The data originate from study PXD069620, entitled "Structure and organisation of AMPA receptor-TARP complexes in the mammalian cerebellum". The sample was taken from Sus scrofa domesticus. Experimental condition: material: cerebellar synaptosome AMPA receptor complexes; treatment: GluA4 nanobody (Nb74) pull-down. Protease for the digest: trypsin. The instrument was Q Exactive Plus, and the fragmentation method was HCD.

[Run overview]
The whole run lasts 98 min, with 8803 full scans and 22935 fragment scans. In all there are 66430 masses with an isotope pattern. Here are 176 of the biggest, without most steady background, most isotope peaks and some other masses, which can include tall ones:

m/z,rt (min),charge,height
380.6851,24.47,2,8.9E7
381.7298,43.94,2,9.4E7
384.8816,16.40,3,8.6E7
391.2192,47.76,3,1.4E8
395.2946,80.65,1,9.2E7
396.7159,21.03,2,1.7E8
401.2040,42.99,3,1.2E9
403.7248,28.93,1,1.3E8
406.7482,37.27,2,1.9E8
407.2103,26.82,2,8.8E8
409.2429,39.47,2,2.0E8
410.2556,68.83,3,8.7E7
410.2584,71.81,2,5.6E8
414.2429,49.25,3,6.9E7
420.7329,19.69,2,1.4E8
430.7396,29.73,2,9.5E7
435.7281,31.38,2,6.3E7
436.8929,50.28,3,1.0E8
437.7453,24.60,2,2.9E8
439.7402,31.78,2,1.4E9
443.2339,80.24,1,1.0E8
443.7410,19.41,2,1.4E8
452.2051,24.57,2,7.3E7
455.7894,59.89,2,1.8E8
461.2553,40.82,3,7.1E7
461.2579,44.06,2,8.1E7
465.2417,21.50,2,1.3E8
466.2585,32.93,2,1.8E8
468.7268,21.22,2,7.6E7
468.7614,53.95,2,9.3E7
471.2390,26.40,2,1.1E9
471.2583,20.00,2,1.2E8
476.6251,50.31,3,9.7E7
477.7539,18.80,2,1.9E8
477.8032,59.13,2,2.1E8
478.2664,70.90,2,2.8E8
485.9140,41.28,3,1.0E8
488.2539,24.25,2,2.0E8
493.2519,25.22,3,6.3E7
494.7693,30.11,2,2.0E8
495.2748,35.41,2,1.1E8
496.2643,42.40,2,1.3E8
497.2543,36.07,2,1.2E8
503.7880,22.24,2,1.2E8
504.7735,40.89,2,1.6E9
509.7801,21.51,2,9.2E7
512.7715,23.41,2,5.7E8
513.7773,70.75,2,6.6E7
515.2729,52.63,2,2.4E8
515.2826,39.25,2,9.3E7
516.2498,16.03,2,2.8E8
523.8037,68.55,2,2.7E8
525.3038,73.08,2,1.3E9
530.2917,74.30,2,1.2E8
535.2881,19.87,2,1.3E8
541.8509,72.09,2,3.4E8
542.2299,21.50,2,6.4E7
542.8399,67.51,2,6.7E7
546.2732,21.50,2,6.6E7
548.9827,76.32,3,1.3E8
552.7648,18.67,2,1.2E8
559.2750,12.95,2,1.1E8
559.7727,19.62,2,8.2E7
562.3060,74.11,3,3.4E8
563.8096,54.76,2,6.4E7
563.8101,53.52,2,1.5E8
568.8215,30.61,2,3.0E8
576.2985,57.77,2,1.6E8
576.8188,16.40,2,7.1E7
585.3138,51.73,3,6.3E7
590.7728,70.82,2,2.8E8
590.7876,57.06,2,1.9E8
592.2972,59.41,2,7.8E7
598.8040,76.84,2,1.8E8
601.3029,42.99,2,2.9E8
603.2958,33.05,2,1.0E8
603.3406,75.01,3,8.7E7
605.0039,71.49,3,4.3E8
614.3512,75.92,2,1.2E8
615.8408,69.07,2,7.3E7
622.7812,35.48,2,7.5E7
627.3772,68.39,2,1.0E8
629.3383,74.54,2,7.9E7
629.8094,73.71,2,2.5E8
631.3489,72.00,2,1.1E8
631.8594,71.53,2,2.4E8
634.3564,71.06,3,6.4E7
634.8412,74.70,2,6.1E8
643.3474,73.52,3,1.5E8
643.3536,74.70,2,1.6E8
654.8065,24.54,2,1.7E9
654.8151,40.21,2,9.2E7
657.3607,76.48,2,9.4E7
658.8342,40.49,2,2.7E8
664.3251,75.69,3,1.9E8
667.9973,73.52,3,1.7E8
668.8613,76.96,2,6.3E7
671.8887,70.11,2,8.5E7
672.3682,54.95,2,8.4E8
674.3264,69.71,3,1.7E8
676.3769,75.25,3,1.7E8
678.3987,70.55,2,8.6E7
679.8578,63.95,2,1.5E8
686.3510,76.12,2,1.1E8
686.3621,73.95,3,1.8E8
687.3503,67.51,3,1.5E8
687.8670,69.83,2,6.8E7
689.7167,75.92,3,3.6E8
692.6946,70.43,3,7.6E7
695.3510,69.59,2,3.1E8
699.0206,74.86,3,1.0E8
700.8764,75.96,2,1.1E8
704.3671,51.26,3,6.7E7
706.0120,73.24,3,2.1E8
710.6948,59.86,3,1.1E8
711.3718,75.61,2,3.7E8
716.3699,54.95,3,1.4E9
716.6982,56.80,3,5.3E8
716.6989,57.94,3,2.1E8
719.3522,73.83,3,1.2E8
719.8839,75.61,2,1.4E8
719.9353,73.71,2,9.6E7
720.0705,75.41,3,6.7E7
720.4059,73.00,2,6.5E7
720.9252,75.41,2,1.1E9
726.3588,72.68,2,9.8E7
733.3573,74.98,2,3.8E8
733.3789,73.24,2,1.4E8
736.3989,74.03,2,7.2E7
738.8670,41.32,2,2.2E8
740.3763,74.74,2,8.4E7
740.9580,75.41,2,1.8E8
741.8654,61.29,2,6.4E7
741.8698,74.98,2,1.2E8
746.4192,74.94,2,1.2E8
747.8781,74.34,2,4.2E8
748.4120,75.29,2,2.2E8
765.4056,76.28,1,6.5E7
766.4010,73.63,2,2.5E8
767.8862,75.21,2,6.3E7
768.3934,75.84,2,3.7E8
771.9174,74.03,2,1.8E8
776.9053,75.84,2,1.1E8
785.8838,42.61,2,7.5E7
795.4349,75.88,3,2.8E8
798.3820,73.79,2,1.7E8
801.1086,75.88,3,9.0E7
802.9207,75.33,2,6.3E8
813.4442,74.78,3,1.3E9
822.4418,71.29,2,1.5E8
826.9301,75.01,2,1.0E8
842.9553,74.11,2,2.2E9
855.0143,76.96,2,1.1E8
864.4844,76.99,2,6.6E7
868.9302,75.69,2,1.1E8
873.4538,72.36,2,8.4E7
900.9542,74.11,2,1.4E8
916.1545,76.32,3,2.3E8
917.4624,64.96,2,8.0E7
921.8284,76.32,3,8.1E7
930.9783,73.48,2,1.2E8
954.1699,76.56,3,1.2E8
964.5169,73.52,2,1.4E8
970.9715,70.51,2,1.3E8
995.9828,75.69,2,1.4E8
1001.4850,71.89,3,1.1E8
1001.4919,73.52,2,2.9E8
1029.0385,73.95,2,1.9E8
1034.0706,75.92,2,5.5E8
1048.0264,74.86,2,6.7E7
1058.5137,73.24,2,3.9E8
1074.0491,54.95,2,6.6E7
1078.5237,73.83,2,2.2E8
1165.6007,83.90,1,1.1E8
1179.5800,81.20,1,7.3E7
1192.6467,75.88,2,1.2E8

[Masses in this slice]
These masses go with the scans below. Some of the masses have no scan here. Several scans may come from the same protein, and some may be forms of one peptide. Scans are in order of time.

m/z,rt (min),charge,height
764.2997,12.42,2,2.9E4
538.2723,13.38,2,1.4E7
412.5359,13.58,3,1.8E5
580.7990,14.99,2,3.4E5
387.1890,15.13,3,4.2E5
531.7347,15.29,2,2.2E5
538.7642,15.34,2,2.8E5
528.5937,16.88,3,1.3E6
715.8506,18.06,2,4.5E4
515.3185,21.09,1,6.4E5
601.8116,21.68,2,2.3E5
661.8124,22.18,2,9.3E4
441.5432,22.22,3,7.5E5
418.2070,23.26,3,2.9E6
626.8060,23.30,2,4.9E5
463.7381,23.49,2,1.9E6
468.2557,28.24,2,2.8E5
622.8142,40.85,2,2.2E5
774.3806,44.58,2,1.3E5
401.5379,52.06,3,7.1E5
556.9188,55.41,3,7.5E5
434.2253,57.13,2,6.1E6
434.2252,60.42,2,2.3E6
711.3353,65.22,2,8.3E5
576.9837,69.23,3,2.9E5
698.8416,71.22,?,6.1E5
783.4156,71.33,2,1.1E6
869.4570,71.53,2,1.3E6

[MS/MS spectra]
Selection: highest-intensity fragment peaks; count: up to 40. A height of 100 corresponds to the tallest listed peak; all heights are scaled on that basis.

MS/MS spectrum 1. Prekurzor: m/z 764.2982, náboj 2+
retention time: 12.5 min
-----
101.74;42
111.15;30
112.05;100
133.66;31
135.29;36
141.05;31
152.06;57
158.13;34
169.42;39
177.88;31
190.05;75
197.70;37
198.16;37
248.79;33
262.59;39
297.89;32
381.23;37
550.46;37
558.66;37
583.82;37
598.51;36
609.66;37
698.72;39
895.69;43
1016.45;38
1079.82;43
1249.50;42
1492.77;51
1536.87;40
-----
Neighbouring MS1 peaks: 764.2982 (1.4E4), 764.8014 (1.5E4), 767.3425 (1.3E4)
Peak labels: nothing assigned
Best match: no confident match

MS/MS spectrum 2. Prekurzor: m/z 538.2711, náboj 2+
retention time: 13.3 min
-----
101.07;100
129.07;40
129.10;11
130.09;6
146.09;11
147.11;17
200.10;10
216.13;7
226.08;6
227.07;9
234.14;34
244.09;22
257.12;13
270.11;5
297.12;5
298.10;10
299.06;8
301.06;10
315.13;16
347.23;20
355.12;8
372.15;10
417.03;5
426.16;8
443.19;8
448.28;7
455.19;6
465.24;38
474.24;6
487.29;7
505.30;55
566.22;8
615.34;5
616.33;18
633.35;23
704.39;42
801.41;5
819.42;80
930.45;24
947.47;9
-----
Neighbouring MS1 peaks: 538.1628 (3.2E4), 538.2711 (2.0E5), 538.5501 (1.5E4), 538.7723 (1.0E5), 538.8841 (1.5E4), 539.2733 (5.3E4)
Peak labels: 101.07: a2, 819.42: y8, 505.30: y5, 704.39: y7, 129.07: b2, 465.24: y9-H2O^2, 234.14: y2, 930.45: y9-NH3, 633.35: y6, 244.09: int. QD, 347.23: y3, 616.33: y6-NH3, 147.11: y1, 315.13: int. AQD, 257.12: b3, 129.10: y1-H2O, 200.10: int. AQ, 372.15: b4, 947.47: y9, 355.12: b4-NH3, 443.19: b5, 426.16: b5-NH3, 448.28: y4, 487.29: y5-H2O, 216.13: y2-H2O, 474.24: y9^2, 130.09: y1-NH3, 801.41: y8-H2O, 615.34: y6-H2O
Best match: GAQDAQGTLSK
Match probability: 99%
Source protein: Myelin basic protein (MBP, P81558)

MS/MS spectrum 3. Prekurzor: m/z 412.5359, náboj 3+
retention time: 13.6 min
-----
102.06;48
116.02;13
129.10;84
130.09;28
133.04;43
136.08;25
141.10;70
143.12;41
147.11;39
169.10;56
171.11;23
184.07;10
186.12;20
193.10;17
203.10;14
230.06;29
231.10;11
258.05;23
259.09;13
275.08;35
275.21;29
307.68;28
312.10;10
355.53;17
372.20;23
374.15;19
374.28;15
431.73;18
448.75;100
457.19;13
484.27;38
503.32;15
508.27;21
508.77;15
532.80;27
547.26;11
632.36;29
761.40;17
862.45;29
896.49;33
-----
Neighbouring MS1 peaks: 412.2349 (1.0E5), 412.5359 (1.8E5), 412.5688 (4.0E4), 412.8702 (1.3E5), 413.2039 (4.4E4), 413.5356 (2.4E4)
Peak labels: 129.10: y1-H2O, 102.06: imm E, 133.04: a1, 147.11: y1, 275.08: b2, 862.45: y7, 275.21: y2, 632.36: y5, 130.09: y1-NH3, 307.68: y5-H2O^2, 258.05: b2-NH3, 372.20: y6-H2O^2, 374.15: b3, 431.73: y7^2, 761.40: y6, 374.28: y3, 503.32: y4, 457.19: b4-H2O
Best match: C[+57.0215]NVTEEEVKK
Match probability: 99%
Source protein: Uveal autoantigen with coiled-coil domains and ankyrin repeats isoform 1 (A0A481AX85)

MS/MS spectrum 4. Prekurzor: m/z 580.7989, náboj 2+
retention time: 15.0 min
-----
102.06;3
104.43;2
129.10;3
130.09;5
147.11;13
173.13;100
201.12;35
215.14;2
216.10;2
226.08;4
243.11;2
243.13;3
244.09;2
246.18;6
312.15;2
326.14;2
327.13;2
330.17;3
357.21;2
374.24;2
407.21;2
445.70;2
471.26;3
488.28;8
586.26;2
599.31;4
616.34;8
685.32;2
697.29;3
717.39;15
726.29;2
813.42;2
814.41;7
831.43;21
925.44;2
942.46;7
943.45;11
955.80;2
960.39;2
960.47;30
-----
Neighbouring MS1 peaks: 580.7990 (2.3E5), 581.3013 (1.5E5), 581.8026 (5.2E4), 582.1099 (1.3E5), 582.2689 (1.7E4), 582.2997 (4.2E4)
Peak labels: 173.13: a2, 201.12: b2, 960.47: y8, 831.43: y7, 717.39: y6, 147.11: y1, 943.45: y8-NH3, 616.34: y5, 488.28: y4, 814.41: y7-NH3, 942.46: y8-H2O, 246.18: y2, 130.09: y1-NH3, 226.08: int. EN-H2O, 599.31: y5-NH3, 243.13: int. LE, 129.10: y1-H2O, 471.26: y4-NH3, 102.06: imm E, 330.17: b3, 216.10: int. NT, 243.11: int. QN, 357.21: y3-NH3, 407.21: y7-H2O^2, 244.09: int. EN, 312.15: b3-H2O, 374.24: y3, 813.42: y7-H2O, 215.14: int. LE-CO
Best match: SLENTQNQVK
Match probability: 99%
Source protein: Uveal autoantigen with coiled-coil domains and ankyrin repeats isoform 1 (A0A481AX85)

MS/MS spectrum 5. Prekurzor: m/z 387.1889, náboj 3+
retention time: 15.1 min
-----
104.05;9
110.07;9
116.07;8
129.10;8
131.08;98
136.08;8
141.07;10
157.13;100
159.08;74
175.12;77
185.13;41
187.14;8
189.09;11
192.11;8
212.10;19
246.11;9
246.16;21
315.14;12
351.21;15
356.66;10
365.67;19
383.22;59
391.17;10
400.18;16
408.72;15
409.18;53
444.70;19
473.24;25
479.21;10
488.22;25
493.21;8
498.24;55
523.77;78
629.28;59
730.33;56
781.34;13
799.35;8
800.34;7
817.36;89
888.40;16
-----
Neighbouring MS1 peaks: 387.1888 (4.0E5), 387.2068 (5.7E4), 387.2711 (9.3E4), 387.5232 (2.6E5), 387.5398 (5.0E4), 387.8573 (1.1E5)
Peak labels: 157.13: a2, 131.08: int. AS-CO, 817.36: y7, 175.12: y1, 159.08: int. AS, 383.22: y3, 629.28: y5, 730.33: y6, 498.24: y4, 409.18: y7^2, 185.13: b2, 488.22: y9^2, 246.16: y2, 444.70: y8^2, 365.67: y6^2, 888.40: y8, 400.18: y7-H2O^2, 315.14: y5^2, 189.09: int. ST, 356.66: y6-H2O^2, 479.21: y9-H2O^2, 141.07: int. AS-H2O, 110.07: imm H, 246.11: int. SAS, 104.05: imm M, 799.35: y7-H2O, 192.11: y3^2, 800.34: y7-NH3
Best match: LASASTMDHAR
Match probability: 99%
Source protein: Myelin basic protein (MBP, P81558)

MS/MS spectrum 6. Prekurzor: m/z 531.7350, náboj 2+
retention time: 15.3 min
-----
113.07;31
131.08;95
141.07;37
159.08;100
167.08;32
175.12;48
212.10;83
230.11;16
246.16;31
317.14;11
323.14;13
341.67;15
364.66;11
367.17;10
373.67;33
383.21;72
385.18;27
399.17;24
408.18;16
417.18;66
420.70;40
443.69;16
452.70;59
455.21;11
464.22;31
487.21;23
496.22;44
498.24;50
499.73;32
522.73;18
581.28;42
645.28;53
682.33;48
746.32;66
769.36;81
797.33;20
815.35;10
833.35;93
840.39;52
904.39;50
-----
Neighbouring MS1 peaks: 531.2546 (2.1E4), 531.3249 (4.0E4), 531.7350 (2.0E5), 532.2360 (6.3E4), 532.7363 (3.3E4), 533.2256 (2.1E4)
Against scan 5, the neutral mass is about 97.09 Da lighter. Shared peaks include that scan's y1, y2, y3 and y4.
Peak labels: 159.08: b2, 131.08: a2, 833.35: y7, 212.10: b3-H2O, 769.36: y7-CH4SO, 383.21: y3, 417.18: y7^2, 746.32: y6, 452.70: y8^2, 645.28: y5, 840.39: y8-CH4SO, 904.39: y8, 498.24: y4, 175.12: y1, 682.33: y6-CH4SO, 496.22: y9^2, 581.28: y5-CH4SO, 420.70: y8-CH4SO^2, 141.07: b2-H2O, 373.67: y6^2, 499.73: parent-CH4SO^2, 246.16: y2, 464.22: y9-CH4SO^2, 385.18: y7-CH4SO^2, 487.21: y9-H2O^2, 522.73: parent-H2O^2, 408.18: y7-H2O^2, 230.11: b3, 443.69: y8-H2O^2, 341.67: y6-CH4SO^2, 323.14: y5^2, 317.14: b4, 364.66: y6-H2O^2, 815.35: y7-H2O
Best match: ASASTM[+15.9949]DHAR
Match probability: 99%
Source protein: Myelin basic protein (MBP, P81558)

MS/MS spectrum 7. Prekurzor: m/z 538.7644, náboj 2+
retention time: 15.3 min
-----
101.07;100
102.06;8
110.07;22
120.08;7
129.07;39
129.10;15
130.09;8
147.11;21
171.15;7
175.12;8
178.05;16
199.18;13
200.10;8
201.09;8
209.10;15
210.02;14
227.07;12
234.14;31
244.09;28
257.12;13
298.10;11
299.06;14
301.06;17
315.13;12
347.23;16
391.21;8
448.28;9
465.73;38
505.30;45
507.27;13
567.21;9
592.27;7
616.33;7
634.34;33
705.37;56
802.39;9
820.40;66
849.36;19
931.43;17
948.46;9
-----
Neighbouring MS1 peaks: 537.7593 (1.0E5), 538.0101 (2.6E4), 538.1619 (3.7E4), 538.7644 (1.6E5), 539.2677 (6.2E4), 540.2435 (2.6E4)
Compared with scan 2, the neutral mass is about 0.99 Da heavier. Shared peaks include that scan's b2, b3, y1, y2, y3, y4 and y5. Shifted by that mass: that scan's y6 to 634.34, y7 to 705.37, y8 to 820.40, y9 to 948.46.
Peak labels: 101.07: a2, 820.40: y8, 705.37: y7, 505.30: y5, 129.07: b2, 465.73: y9-H2O^2, 634.34: y6, 234.14: y2, 244.09: int. QD, 147.11: y1, 931.43: y9-NH3, 347.23: y3, 129.10: y1-H2O, 257.12: b3, 315.13: int. AQD, 802.39: y8-H2O, 948.46: y9, 448.28: y4, 200.10: int. AQ, 201.09: int. AQ[+0.9840], 130.09: y1-NH3, 616.33: y6-H2O
Best match: GAQDAQ[+0.9840]GTLSK
Match probability: 99%
Source protein: Myelin basic protein (MBP, P81558)

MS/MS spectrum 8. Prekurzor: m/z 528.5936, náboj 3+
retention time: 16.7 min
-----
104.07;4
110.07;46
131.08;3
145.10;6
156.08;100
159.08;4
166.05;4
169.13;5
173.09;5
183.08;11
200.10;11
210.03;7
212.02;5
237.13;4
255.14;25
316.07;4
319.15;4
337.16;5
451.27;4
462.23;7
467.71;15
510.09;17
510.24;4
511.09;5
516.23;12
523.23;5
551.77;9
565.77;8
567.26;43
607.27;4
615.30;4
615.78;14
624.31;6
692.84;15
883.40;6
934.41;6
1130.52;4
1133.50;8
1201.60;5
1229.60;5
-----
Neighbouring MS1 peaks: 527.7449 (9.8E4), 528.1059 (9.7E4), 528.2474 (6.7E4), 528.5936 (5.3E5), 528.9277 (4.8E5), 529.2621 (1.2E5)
Peak labels: 156.08: y1, 110.07: imm H, 567.26: b10^2, 255.14: y2, 692.84: y12^2, 615.78: b11^2, 183.08: b2-NH3, 200.10: b2, 1133.50: b10, 462.23: y12^3, 624.31: y11^2, 1229.60: y11-H2O, 337.16: b3, 615.30: y11-H2O^2, 510.24: b9^2, 607.27: b11-NH3^2, 319.15: b3-H2O, 451.27: y4, 237.13: y2-H2O
Best match: AQHGRPQDENPVVH
Match probability: 99%
Source protein: Myelin basic protein (MBP, P81558)

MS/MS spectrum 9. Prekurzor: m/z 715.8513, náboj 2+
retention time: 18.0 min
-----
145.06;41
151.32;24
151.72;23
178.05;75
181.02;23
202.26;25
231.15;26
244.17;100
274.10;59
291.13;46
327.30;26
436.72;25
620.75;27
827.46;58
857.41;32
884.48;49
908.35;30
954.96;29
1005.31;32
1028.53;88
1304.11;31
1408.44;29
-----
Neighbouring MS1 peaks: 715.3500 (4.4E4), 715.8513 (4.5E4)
Peak labels: 244.17: y2, 1028.53: y12, 274.10: b3, 827.46: y9, 884.48: y10, 145.06: b2
Best match: SGEQGSGPSSVAAAPK isolated at M+1
Match probability: 90%
Source protein: Tectonin beta-propeller repeat-containing protein 1 (TECPR1, A0A8D1MCF6)

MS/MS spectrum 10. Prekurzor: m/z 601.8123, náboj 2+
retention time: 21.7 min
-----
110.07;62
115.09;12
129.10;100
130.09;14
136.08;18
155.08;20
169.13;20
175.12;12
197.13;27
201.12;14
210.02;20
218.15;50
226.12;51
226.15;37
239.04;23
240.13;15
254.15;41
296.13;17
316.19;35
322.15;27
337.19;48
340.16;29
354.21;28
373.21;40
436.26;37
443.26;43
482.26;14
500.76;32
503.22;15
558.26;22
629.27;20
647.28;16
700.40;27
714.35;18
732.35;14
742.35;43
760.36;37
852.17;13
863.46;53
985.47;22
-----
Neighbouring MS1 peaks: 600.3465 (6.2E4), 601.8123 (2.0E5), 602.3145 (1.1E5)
Peak labels: 110.07: imm H, 863.46: y8, 226.12: int. PQ, 218.15: y2, 443.26: y4, 742.35: b7-H2O, 760.36: b7, 500.76: y9^2, 340.16: b3, 354.21: int. PQK, 700.40: y7, 322.15: b3-H2O, 985.47: b9, 629.27: b6-H2O, 136.08: imm Y, 647.28: b6, 503.22: b4, 201.12: y2-NH3
Best match: TTHYGSLPQKA
Match probability: 99%
Source protein: Myelin basic protein (MBP, P81558)

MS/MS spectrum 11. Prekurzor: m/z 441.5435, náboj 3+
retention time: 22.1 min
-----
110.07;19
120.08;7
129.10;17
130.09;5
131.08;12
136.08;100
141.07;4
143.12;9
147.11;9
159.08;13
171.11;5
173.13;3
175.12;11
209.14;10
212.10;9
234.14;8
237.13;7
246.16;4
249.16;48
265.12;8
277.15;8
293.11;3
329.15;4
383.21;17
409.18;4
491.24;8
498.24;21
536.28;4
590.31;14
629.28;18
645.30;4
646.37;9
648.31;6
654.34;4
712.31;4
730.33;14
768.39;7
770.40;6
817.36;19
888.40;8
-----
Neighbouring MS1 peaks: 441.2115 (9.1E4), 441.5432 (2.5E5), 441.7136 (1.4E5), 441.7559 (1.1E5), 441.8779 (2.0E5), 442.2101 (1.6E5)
Relative to scan 5, the neutral mass is about 163.06 Da heavier. Shared peaks include that scan's y2, y3, y4, y5, y6, y7, y7^2 and y8.
Peak labels: 136.08: imm Y, 249.16: a2, 498.24: y4, 817.36: y7, 110.07: imm H, 629.28: y5, 383.21: y3, 730.33: y6, 159.08: int. AS, 131.08: int. AS-CO, 175.12: y1, 277.15: b2, 888.40: y8, 246.16: y2, 141.07: int. AS-H2O, 409.18: y7^2
Best match: YLASASTMDHAR
Match probability: 99%
Source protein: Myelin basic protein (MBP, P81558)

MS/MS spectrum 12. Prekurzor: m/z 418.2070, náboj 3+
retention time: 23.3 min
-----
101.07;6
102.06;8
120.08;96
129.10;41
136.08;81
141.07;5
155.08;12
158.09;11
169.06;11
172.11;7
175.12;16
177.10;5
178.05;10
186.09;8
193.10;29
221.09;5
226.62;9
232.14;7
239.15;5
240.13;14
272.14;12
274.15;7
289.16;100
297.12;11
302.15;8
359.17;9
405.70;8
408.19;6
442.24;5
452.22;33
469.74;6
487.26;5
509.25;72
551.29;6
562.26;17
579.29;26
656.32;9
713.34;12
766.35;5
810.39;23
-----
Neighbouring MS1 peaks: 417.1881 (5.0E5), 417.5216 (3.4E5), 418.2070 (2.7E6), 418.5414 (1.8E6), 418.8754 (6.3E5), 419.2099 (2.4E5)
Peak labels: 289.16: y3, 120.08: imm F, 136.08: imm Y, 509.25: y5, 452.22: y4, 193.10: int. GY-CO, 579.29: b6-H2O, 810.39: y8, 175.12: y1, 713.34: y7, 155.08: int. PG, 272.14: y3-NH3, 158.09: y1-NH3, 297.12: b3-H2O, 169.06: b2-H2O, 359.17: int. PGFG, 656.32: y6, 226.62: y4^2, 405.70: y8^2, 186.09: int. GQ, 302.15: int. PGF, 102.06: a1, 232.14: y2, 469.74: y9^2, 101.07: imm Q, 221.09: int. GY
Best match: EGQKPGFGYGGR
Match probability: 99%
Source protein: Myelin basic protein (MBP, P81558)

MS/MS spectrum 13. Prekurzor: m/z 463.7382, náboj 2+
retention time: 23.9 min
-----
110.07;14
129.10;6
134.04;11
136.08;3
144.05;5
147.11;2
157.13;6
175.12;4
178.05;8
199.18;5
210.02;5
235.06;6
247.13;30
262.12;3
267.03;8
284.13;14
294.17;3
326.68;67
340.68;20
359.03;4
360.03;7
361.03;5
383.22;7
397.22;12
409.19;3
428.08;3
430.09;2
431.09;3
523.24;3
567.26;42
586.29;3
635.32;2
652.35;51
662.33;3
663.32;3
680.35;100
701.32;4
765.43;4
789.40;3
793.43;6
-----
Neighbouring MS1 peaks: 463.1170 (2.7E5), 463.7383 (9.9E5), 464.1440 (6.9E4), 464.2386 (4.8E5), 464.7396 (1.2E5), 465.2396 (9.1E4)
Peak labels: 680.35: b6, 652.35: a6, 567.26: b5, 247.13: y2, 340.68: b6^2, 284.13: b5^2, 110.07: imm H, 397.22: b7^2, 134.04: y1, 793.43: b7, 765.43: a7, 294.17: b2, 789.40: y7, 663.32: b6-NH3, 409.19: b3, 662.33: b6-H2O
Best match: HRDTGILD
Match probability: 99%
Source protein: a variant or close relative of Myelin basic protein (MBP, P81558)

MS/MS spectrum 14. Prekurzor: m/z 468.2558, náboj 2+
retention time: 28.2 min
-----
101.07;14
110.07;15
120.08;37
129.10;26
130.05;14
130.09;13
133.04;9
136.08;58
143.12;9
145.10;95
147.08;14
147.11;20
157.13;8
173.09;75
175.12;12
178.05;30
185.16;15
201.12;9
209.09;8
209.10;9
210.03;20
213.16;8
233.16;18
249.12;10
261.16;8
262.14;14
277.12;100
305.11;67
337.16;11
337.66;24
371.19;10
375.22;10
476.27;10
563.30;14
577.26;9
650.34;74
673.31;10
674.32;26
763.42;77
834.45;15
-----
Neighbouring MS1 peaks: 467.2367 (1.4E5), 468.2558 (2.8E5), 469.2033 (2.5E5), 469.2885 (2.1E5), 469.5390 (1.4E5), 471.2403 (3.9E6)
Peak labels: 145.10: a2, 763.42: y7, 173.09: b2, 650.34: y6, 129.10: y1-H2O, 147.11: y1, 834.45: y8, 563.30: y5, 262.14: y2, 130.09: y1-NH3, 476.27: y4, 375.22: y3, 201.12: int. LS
Best match: TALSSTLDK
Match probability: 99%
Source protein: Uveal autoantigen with coiled-coil domains and ankyrin repeats isoform 1 (A0A481AX85)

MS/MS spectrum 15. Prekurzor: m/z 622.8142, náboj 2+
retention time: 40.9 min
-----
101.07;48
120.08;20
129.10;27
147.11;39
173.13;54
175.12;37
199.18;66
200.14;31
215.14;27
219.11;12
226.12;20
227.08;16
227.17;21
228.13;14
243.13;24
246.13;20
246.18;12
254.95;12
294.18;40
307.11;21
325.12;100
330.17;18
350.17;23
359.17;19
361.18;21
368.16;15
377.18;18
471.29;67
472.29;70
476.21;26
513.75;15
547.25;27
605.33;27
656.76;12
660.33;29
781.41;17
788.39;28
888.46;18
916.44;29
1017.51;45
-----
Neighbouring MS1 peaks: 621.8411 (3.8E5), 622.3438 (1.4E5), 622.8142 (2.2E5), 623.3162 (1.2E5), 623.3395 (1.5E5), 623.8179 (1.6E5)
Peak labels: 173.13: a2, 101.07: imm Q, 175.12: y1, 916.44: y8, 660.33: y6, 788.39: y7, 547.25: y5, 476.21: y4, 361.18: y3, 513.75: y9-H2O^2
Best match: SLQQQLADADR
Match probability: 99%
Source protein: Uveal autoantigen with coiled-coil domains and ankyrin repeats isoform 1 (A0A481AX85)

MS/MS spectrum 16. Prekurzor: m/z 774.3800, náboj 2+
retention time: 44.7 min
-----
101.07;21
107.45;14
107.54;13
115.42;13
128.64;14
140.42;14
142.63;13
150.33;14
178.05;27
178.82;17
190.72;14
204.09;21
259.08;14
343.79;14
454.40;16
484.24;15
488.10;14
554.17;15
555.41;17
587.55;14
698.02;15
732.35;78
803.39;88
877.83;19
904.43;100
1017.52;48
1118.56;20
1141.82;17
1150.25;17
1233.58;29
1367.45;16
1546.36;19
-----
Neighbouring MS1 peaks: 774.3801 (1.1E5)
Peak labels: 904.43: y8, 803.39: y7, 732.35: y6, 1017.52: y9, 1233.58: y11, 101.07: imm Q, 1118.56: y10
Best match: VSQDTLTAGEEEIR
Match probability: 90%
Source protein: Vacuolar protein sorting 13 homolog C (VPS13C, A0A4X1TU28)

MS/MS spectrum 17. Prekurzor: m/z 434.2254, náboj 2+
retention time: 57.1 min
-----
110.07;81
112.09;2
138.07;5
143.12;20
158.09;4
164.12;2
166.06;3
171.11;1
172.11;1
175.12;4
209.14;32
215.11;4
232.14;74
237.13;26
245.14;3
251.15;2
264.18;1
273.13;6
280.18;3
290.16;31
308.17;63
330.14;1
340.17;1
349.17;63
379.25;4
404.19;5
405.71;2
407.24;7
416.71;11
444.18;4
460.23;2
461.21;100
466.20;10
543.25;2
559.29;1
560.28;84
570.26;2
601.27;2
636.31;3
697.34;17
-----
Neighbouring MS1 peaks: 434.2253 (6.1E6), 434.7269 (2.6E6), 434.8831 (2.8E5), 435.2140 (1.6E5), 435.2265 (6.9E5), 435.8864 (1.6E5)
Peak labels: nothing assigned
Best match: no reliable match

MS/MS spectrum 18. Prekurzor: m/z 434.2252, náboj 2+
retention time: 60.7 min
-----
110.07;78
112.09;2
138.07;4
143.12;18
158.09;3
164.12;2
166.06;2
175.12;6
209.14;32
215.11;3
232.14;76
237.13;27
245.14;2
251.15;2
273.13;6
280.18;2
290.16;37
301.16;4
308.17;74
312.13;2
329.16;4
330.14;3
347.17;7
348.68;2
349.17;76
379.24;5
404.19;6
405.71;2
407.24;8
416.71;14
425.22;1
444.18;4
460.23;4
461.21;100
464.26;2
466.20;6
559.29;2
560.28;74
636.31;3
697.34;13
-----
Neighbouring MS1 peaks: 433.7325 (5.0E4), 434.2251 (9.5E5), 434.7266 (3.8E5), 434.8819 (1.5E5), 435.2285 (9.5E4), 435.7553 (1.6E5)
Peak labels: nothing assigned
Best match: no confident match

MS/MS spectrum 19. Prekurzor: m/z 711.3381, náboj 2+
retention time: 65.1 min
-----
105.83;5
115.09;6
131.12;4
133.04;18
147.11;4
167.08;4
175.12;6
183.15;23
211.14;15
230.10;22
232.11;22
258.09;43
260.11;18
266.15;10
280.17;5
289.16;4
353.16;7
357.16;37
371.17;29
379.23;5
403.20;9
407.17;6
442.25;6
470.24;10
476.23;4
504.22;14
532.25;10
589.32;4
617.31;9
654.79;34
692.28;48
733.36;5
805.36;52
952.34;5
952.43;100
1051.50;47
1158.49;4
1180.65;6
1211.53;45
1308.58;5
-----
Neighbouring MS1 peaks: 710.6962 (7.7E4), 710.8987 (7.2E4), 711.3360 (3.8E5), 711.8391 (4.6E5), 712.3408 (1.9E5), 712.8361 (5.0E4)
Peak labels: 952.43: y7, 805.36: y6, 692.28: y5, 1051.50: y8, 1211.53: y9, 258.09: int. PC[+57.0215], 357.16: int. PC[+57.0215]V, 654.79: y10^2, 371.17: b3, 183.15: a2, 232.11: int. C[+57.0215]V-CO, 230.10: int. PC[+57.0215]-CO, 260.11: int. C[+57.0215]V, 133.04: imm C(cam), 211.14: b2, 504.22: int. PC[+57.0215]VF, 470.24: b4, 532.25: y4, 617.31: b5, 403.20: y3, 353.16: b3-H2O, 442.25: a4, 175.12: y1, 407.17: int. C[+57.0215]VF, 1308.58: y10, 289.16: y2, 589.32: a5
Best match: LPC[+57.0215]VFIC[+57.0215]ENNR
Match probability: 99%
Source protein: Pyruvate dehydrogenase E1 component subunit alpha, somatic form, mitochondrial (PDHA1, P29804)

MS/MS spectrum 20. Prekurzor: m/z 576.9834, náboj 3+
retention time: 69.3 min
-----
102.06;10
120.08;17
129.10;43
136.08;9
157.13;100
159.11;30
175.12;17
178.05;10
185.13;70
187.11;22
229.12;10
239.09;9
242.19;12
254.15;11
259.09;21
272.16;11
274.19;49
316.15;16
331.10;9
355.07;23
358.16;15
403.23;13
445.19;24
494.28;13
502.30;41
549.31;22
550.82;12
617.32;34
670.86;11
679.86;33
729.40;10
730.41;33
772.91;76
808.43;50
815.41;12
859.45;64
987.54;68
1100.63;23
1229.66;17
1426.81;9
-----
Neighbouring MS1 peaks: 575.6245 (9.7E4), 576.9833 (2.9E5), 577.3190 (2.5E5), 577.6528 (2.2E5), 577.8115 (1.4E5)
Peak labels: 157.13: a2, 772.91: y13^2, 185.13: b2, 987.54: y8, 859.45: y7, 808.43: y14^2, 274.19: y2, 502.30: y4, 617.32: y5, 679.86: y11^2, 730.41: y6, 159.11: int. SV-CO, 445.19: int. SVEE, 1100.63: y9, 187.11: int. SV, 259.09: int. EE, 175.12: y1, 316.15: int. SVE, 358.16: int. VEE, 494.28: y8^2, 403.23: y3, 242.19: int. LK, 550.82: y9^2, 254.15: b3-H2O, 272.16: b3, 670.86: y11-H2O^2, 729.40: y12^2, 229.12: int. VE, 102.06: imm E
Best match: LASVEELKEIDVEVR
Match probability: 99%
Source protein: Pyruvate dehydrogenase E1 component subunit alpha, somatic form, mitochondrial (PDHA1, P29804)

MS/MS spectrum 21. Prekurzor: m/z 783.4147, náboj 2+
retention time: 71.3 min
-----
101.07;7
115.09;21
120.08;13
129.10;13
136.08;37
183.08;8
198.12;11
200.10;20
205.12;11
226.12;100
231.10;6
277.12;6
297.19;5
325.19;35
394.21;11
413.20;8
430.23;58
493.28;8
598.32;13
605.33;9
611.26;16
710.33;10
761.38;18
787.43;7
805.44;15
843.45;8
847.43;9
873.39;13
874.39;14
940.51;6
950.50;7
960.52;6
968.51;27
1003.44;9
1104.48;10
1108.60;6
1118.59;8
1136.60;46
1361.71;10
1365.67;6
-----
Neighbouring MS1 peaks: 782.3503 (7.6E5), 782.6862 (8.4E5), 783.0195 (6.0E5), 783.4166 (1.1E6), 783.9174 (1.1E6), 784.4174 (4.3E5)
Peak labels: 226.12: int. PQ, 430.23: y4, 1136.60: b10, 136.08: imm Y, 325.19: int. PQV, 968.51: b8, 761.38: y7, 805.44: b7, 120.08: imm F, 598.32: y6, 205.12: y2, 198.12: b2-H2O, 394.21: int. PAPQ, 1361.71: b12, 605.33: b5, 413.20: y4-NH3, 1118.59: b10-H2O, 493.28: int. PAPQV, 950.50: b8-H2O, 101.07: imm Q, 787.43: b7-H2O, 1108.60: a10, 277.12: int. EF, 940.51: a8
Best match: SKLEFSIYPAPQVS
Match probability: 90%
Source protein: Tubulin alpha-1B chain (TUBA1B, Q2XVP4) (or a close relative)

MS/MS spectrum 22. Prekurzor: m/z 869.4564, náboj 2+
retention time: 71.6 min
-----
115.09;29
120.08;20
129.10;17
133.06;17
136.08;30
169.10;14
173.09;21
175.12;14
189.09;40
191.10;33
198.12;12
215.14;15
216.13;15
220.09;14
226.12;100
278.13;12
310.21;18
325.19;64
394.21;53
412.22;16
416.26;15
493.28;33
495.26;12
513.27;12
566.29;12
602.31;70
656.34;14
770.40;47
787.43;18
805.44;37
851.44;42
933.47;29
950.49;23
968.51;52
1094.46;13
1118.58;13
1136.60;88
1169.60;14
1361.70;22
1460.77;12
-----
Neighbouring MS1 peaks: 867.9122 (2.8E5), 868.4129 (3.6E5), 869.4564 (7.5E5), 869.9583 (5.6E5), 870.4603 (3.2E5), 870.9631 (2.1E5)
Relative to scan 21, this peptide measures about 172.08 Da heavier. Shared peaks include that scan's b7, b8, b10 and b12. Shifted by that mass: scan 21's y4 to 602.31 (y6 here), y6 to 770.40 (y8 here), y7 to 933.47 (y9 here).
Peak labels: 226.12: int. PQ, 1136.60: b10, 602.31: y6, 325.19: int. PQV, 394.21: int. PAPQ, 968.51: b8, 770.40: y8, 189.09: int. ST, 805.44: b7, 191.10: y2, 493.28: int. PAPQV, 136.08: imm Y, 933.47: y9, 950.49: b8-H2O, 1361.70: b12, 173.09: y2-H2O, 120.08: imm F, 787.43: b7-H2O, 412.22: int. PQVS, 216.13: b2, 169.10: int. PA, 1118.58: b10-H2O, 278.13: y3, 513.27: int. PQVST, 1460.77: b13, 198.12: b2-H2O
Best match: SKLEFSIYPAPQVSTA
Match probability: 90%
Source protein: Tubulin alpha-1B chain (TUBA1B, Q2XVP4) (or a close relative)

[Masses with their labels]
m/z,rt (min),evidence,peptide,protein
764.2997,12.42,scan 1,not assigned,-
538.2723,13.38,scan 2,GAQDAQGTLSK,MBP
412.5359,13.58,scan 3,C[+57.0215]NVTEEEVKK,Uveal autoantigen with coiled-coil domains and ankyrin repeats isoform 1 (A0A481AX85)
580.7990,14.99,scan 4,SLENTQNQVK,Uveal autoantigen with coiled-coil domains and ankyrin repeats isoform 1 (A0A481AX85)
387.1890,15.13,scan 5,LASASTMDHAR,MBP
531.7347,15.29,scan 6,ASASTM[+15.9949]DHAR,MBP
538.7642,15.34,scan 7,GAQDAQ[+0.9840]GTLSK,MBP
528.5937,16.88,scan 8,AQHGRPQDENPVVH,MBP
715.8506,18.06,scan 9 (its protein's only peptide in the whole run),SGEQGSGPSSVAAAPK isolated at M+1,TECPR1 (rests on one peptide)
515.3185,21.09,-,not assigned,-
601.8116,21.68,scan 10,TTHYGSLPQKA,MBP
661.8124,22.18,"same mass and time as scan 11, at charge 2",YLASASTMDHAR,MBP
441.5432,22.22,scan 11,YLASASTMDHAR,MBP
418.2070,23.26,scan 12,EGQKPGFGYGGR,MBP
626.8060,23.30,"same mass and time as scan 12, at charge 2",EGQKPGFGYGGR,MBP
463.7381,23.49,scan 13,HRDTGILD,a variant or close relative of MBP
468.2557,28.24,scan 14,TALSSTLDK,Uveal autoantigen with coiled-coil domains and ankyrin repeats isoform 1 (A0A481AX85)
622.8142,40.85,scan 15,SLQQQLADADR,Uveal autoantigen with coiled-coil domains and ankyrin repeats isoform 1 (A0A481AX85)
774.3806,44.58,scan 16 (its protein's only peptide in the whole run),VSQDTLTAGEEEIR,VPS13C (rests on one peptide)
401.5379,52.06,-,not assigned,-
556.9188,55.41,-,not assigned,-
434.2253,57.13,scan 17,not assigned,-
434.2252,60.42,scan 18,not assigned,-
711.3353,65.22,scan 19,LPC[+57.0215]VFIC[+57.0215]ENNR,PDHA1
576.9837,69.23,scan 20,LASVEELKEIDVEVR,PDHA1
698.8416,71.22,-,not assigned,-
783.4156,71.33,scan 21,SKLEFSIYPAPQVS,TUBA1B (or a close relative)
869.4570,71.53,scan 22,SKLEFSIYPAPQVSTA,TUBA1B (or a close relative)

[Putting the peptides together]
- Scans 2, 5, 6, 7, 8, 10, 11, 12 and 13: 8 peptides of Myelin basic protein (MBP, P81558) or of its close relatives.
- Scans 3, 4, 14 and 15: 4 peptides of Uveal autoantigen with coiled-coil domains and ankyrin repeats isoform 1 (A0A481AX85). These scans cover residues 871-879, 911-920, 1017-1026 and 1366-1376 of its 1417 residues.
- Scans 19 and 20: 2 peptides of Pyruvate dehydrogenase E1 component subunit alpha, somatic form, mitochondrial (PDHA1, P29804). These scans cover residues 215-225 and 328-342 of its 389 residues.
- Scans 21 and 22: 2 peptides of Tubulin alpha-1B chain (TUBA1B, Q2XVP4). These scans cover residues 165-180 of its 451 residues. Each could also come from a close relative.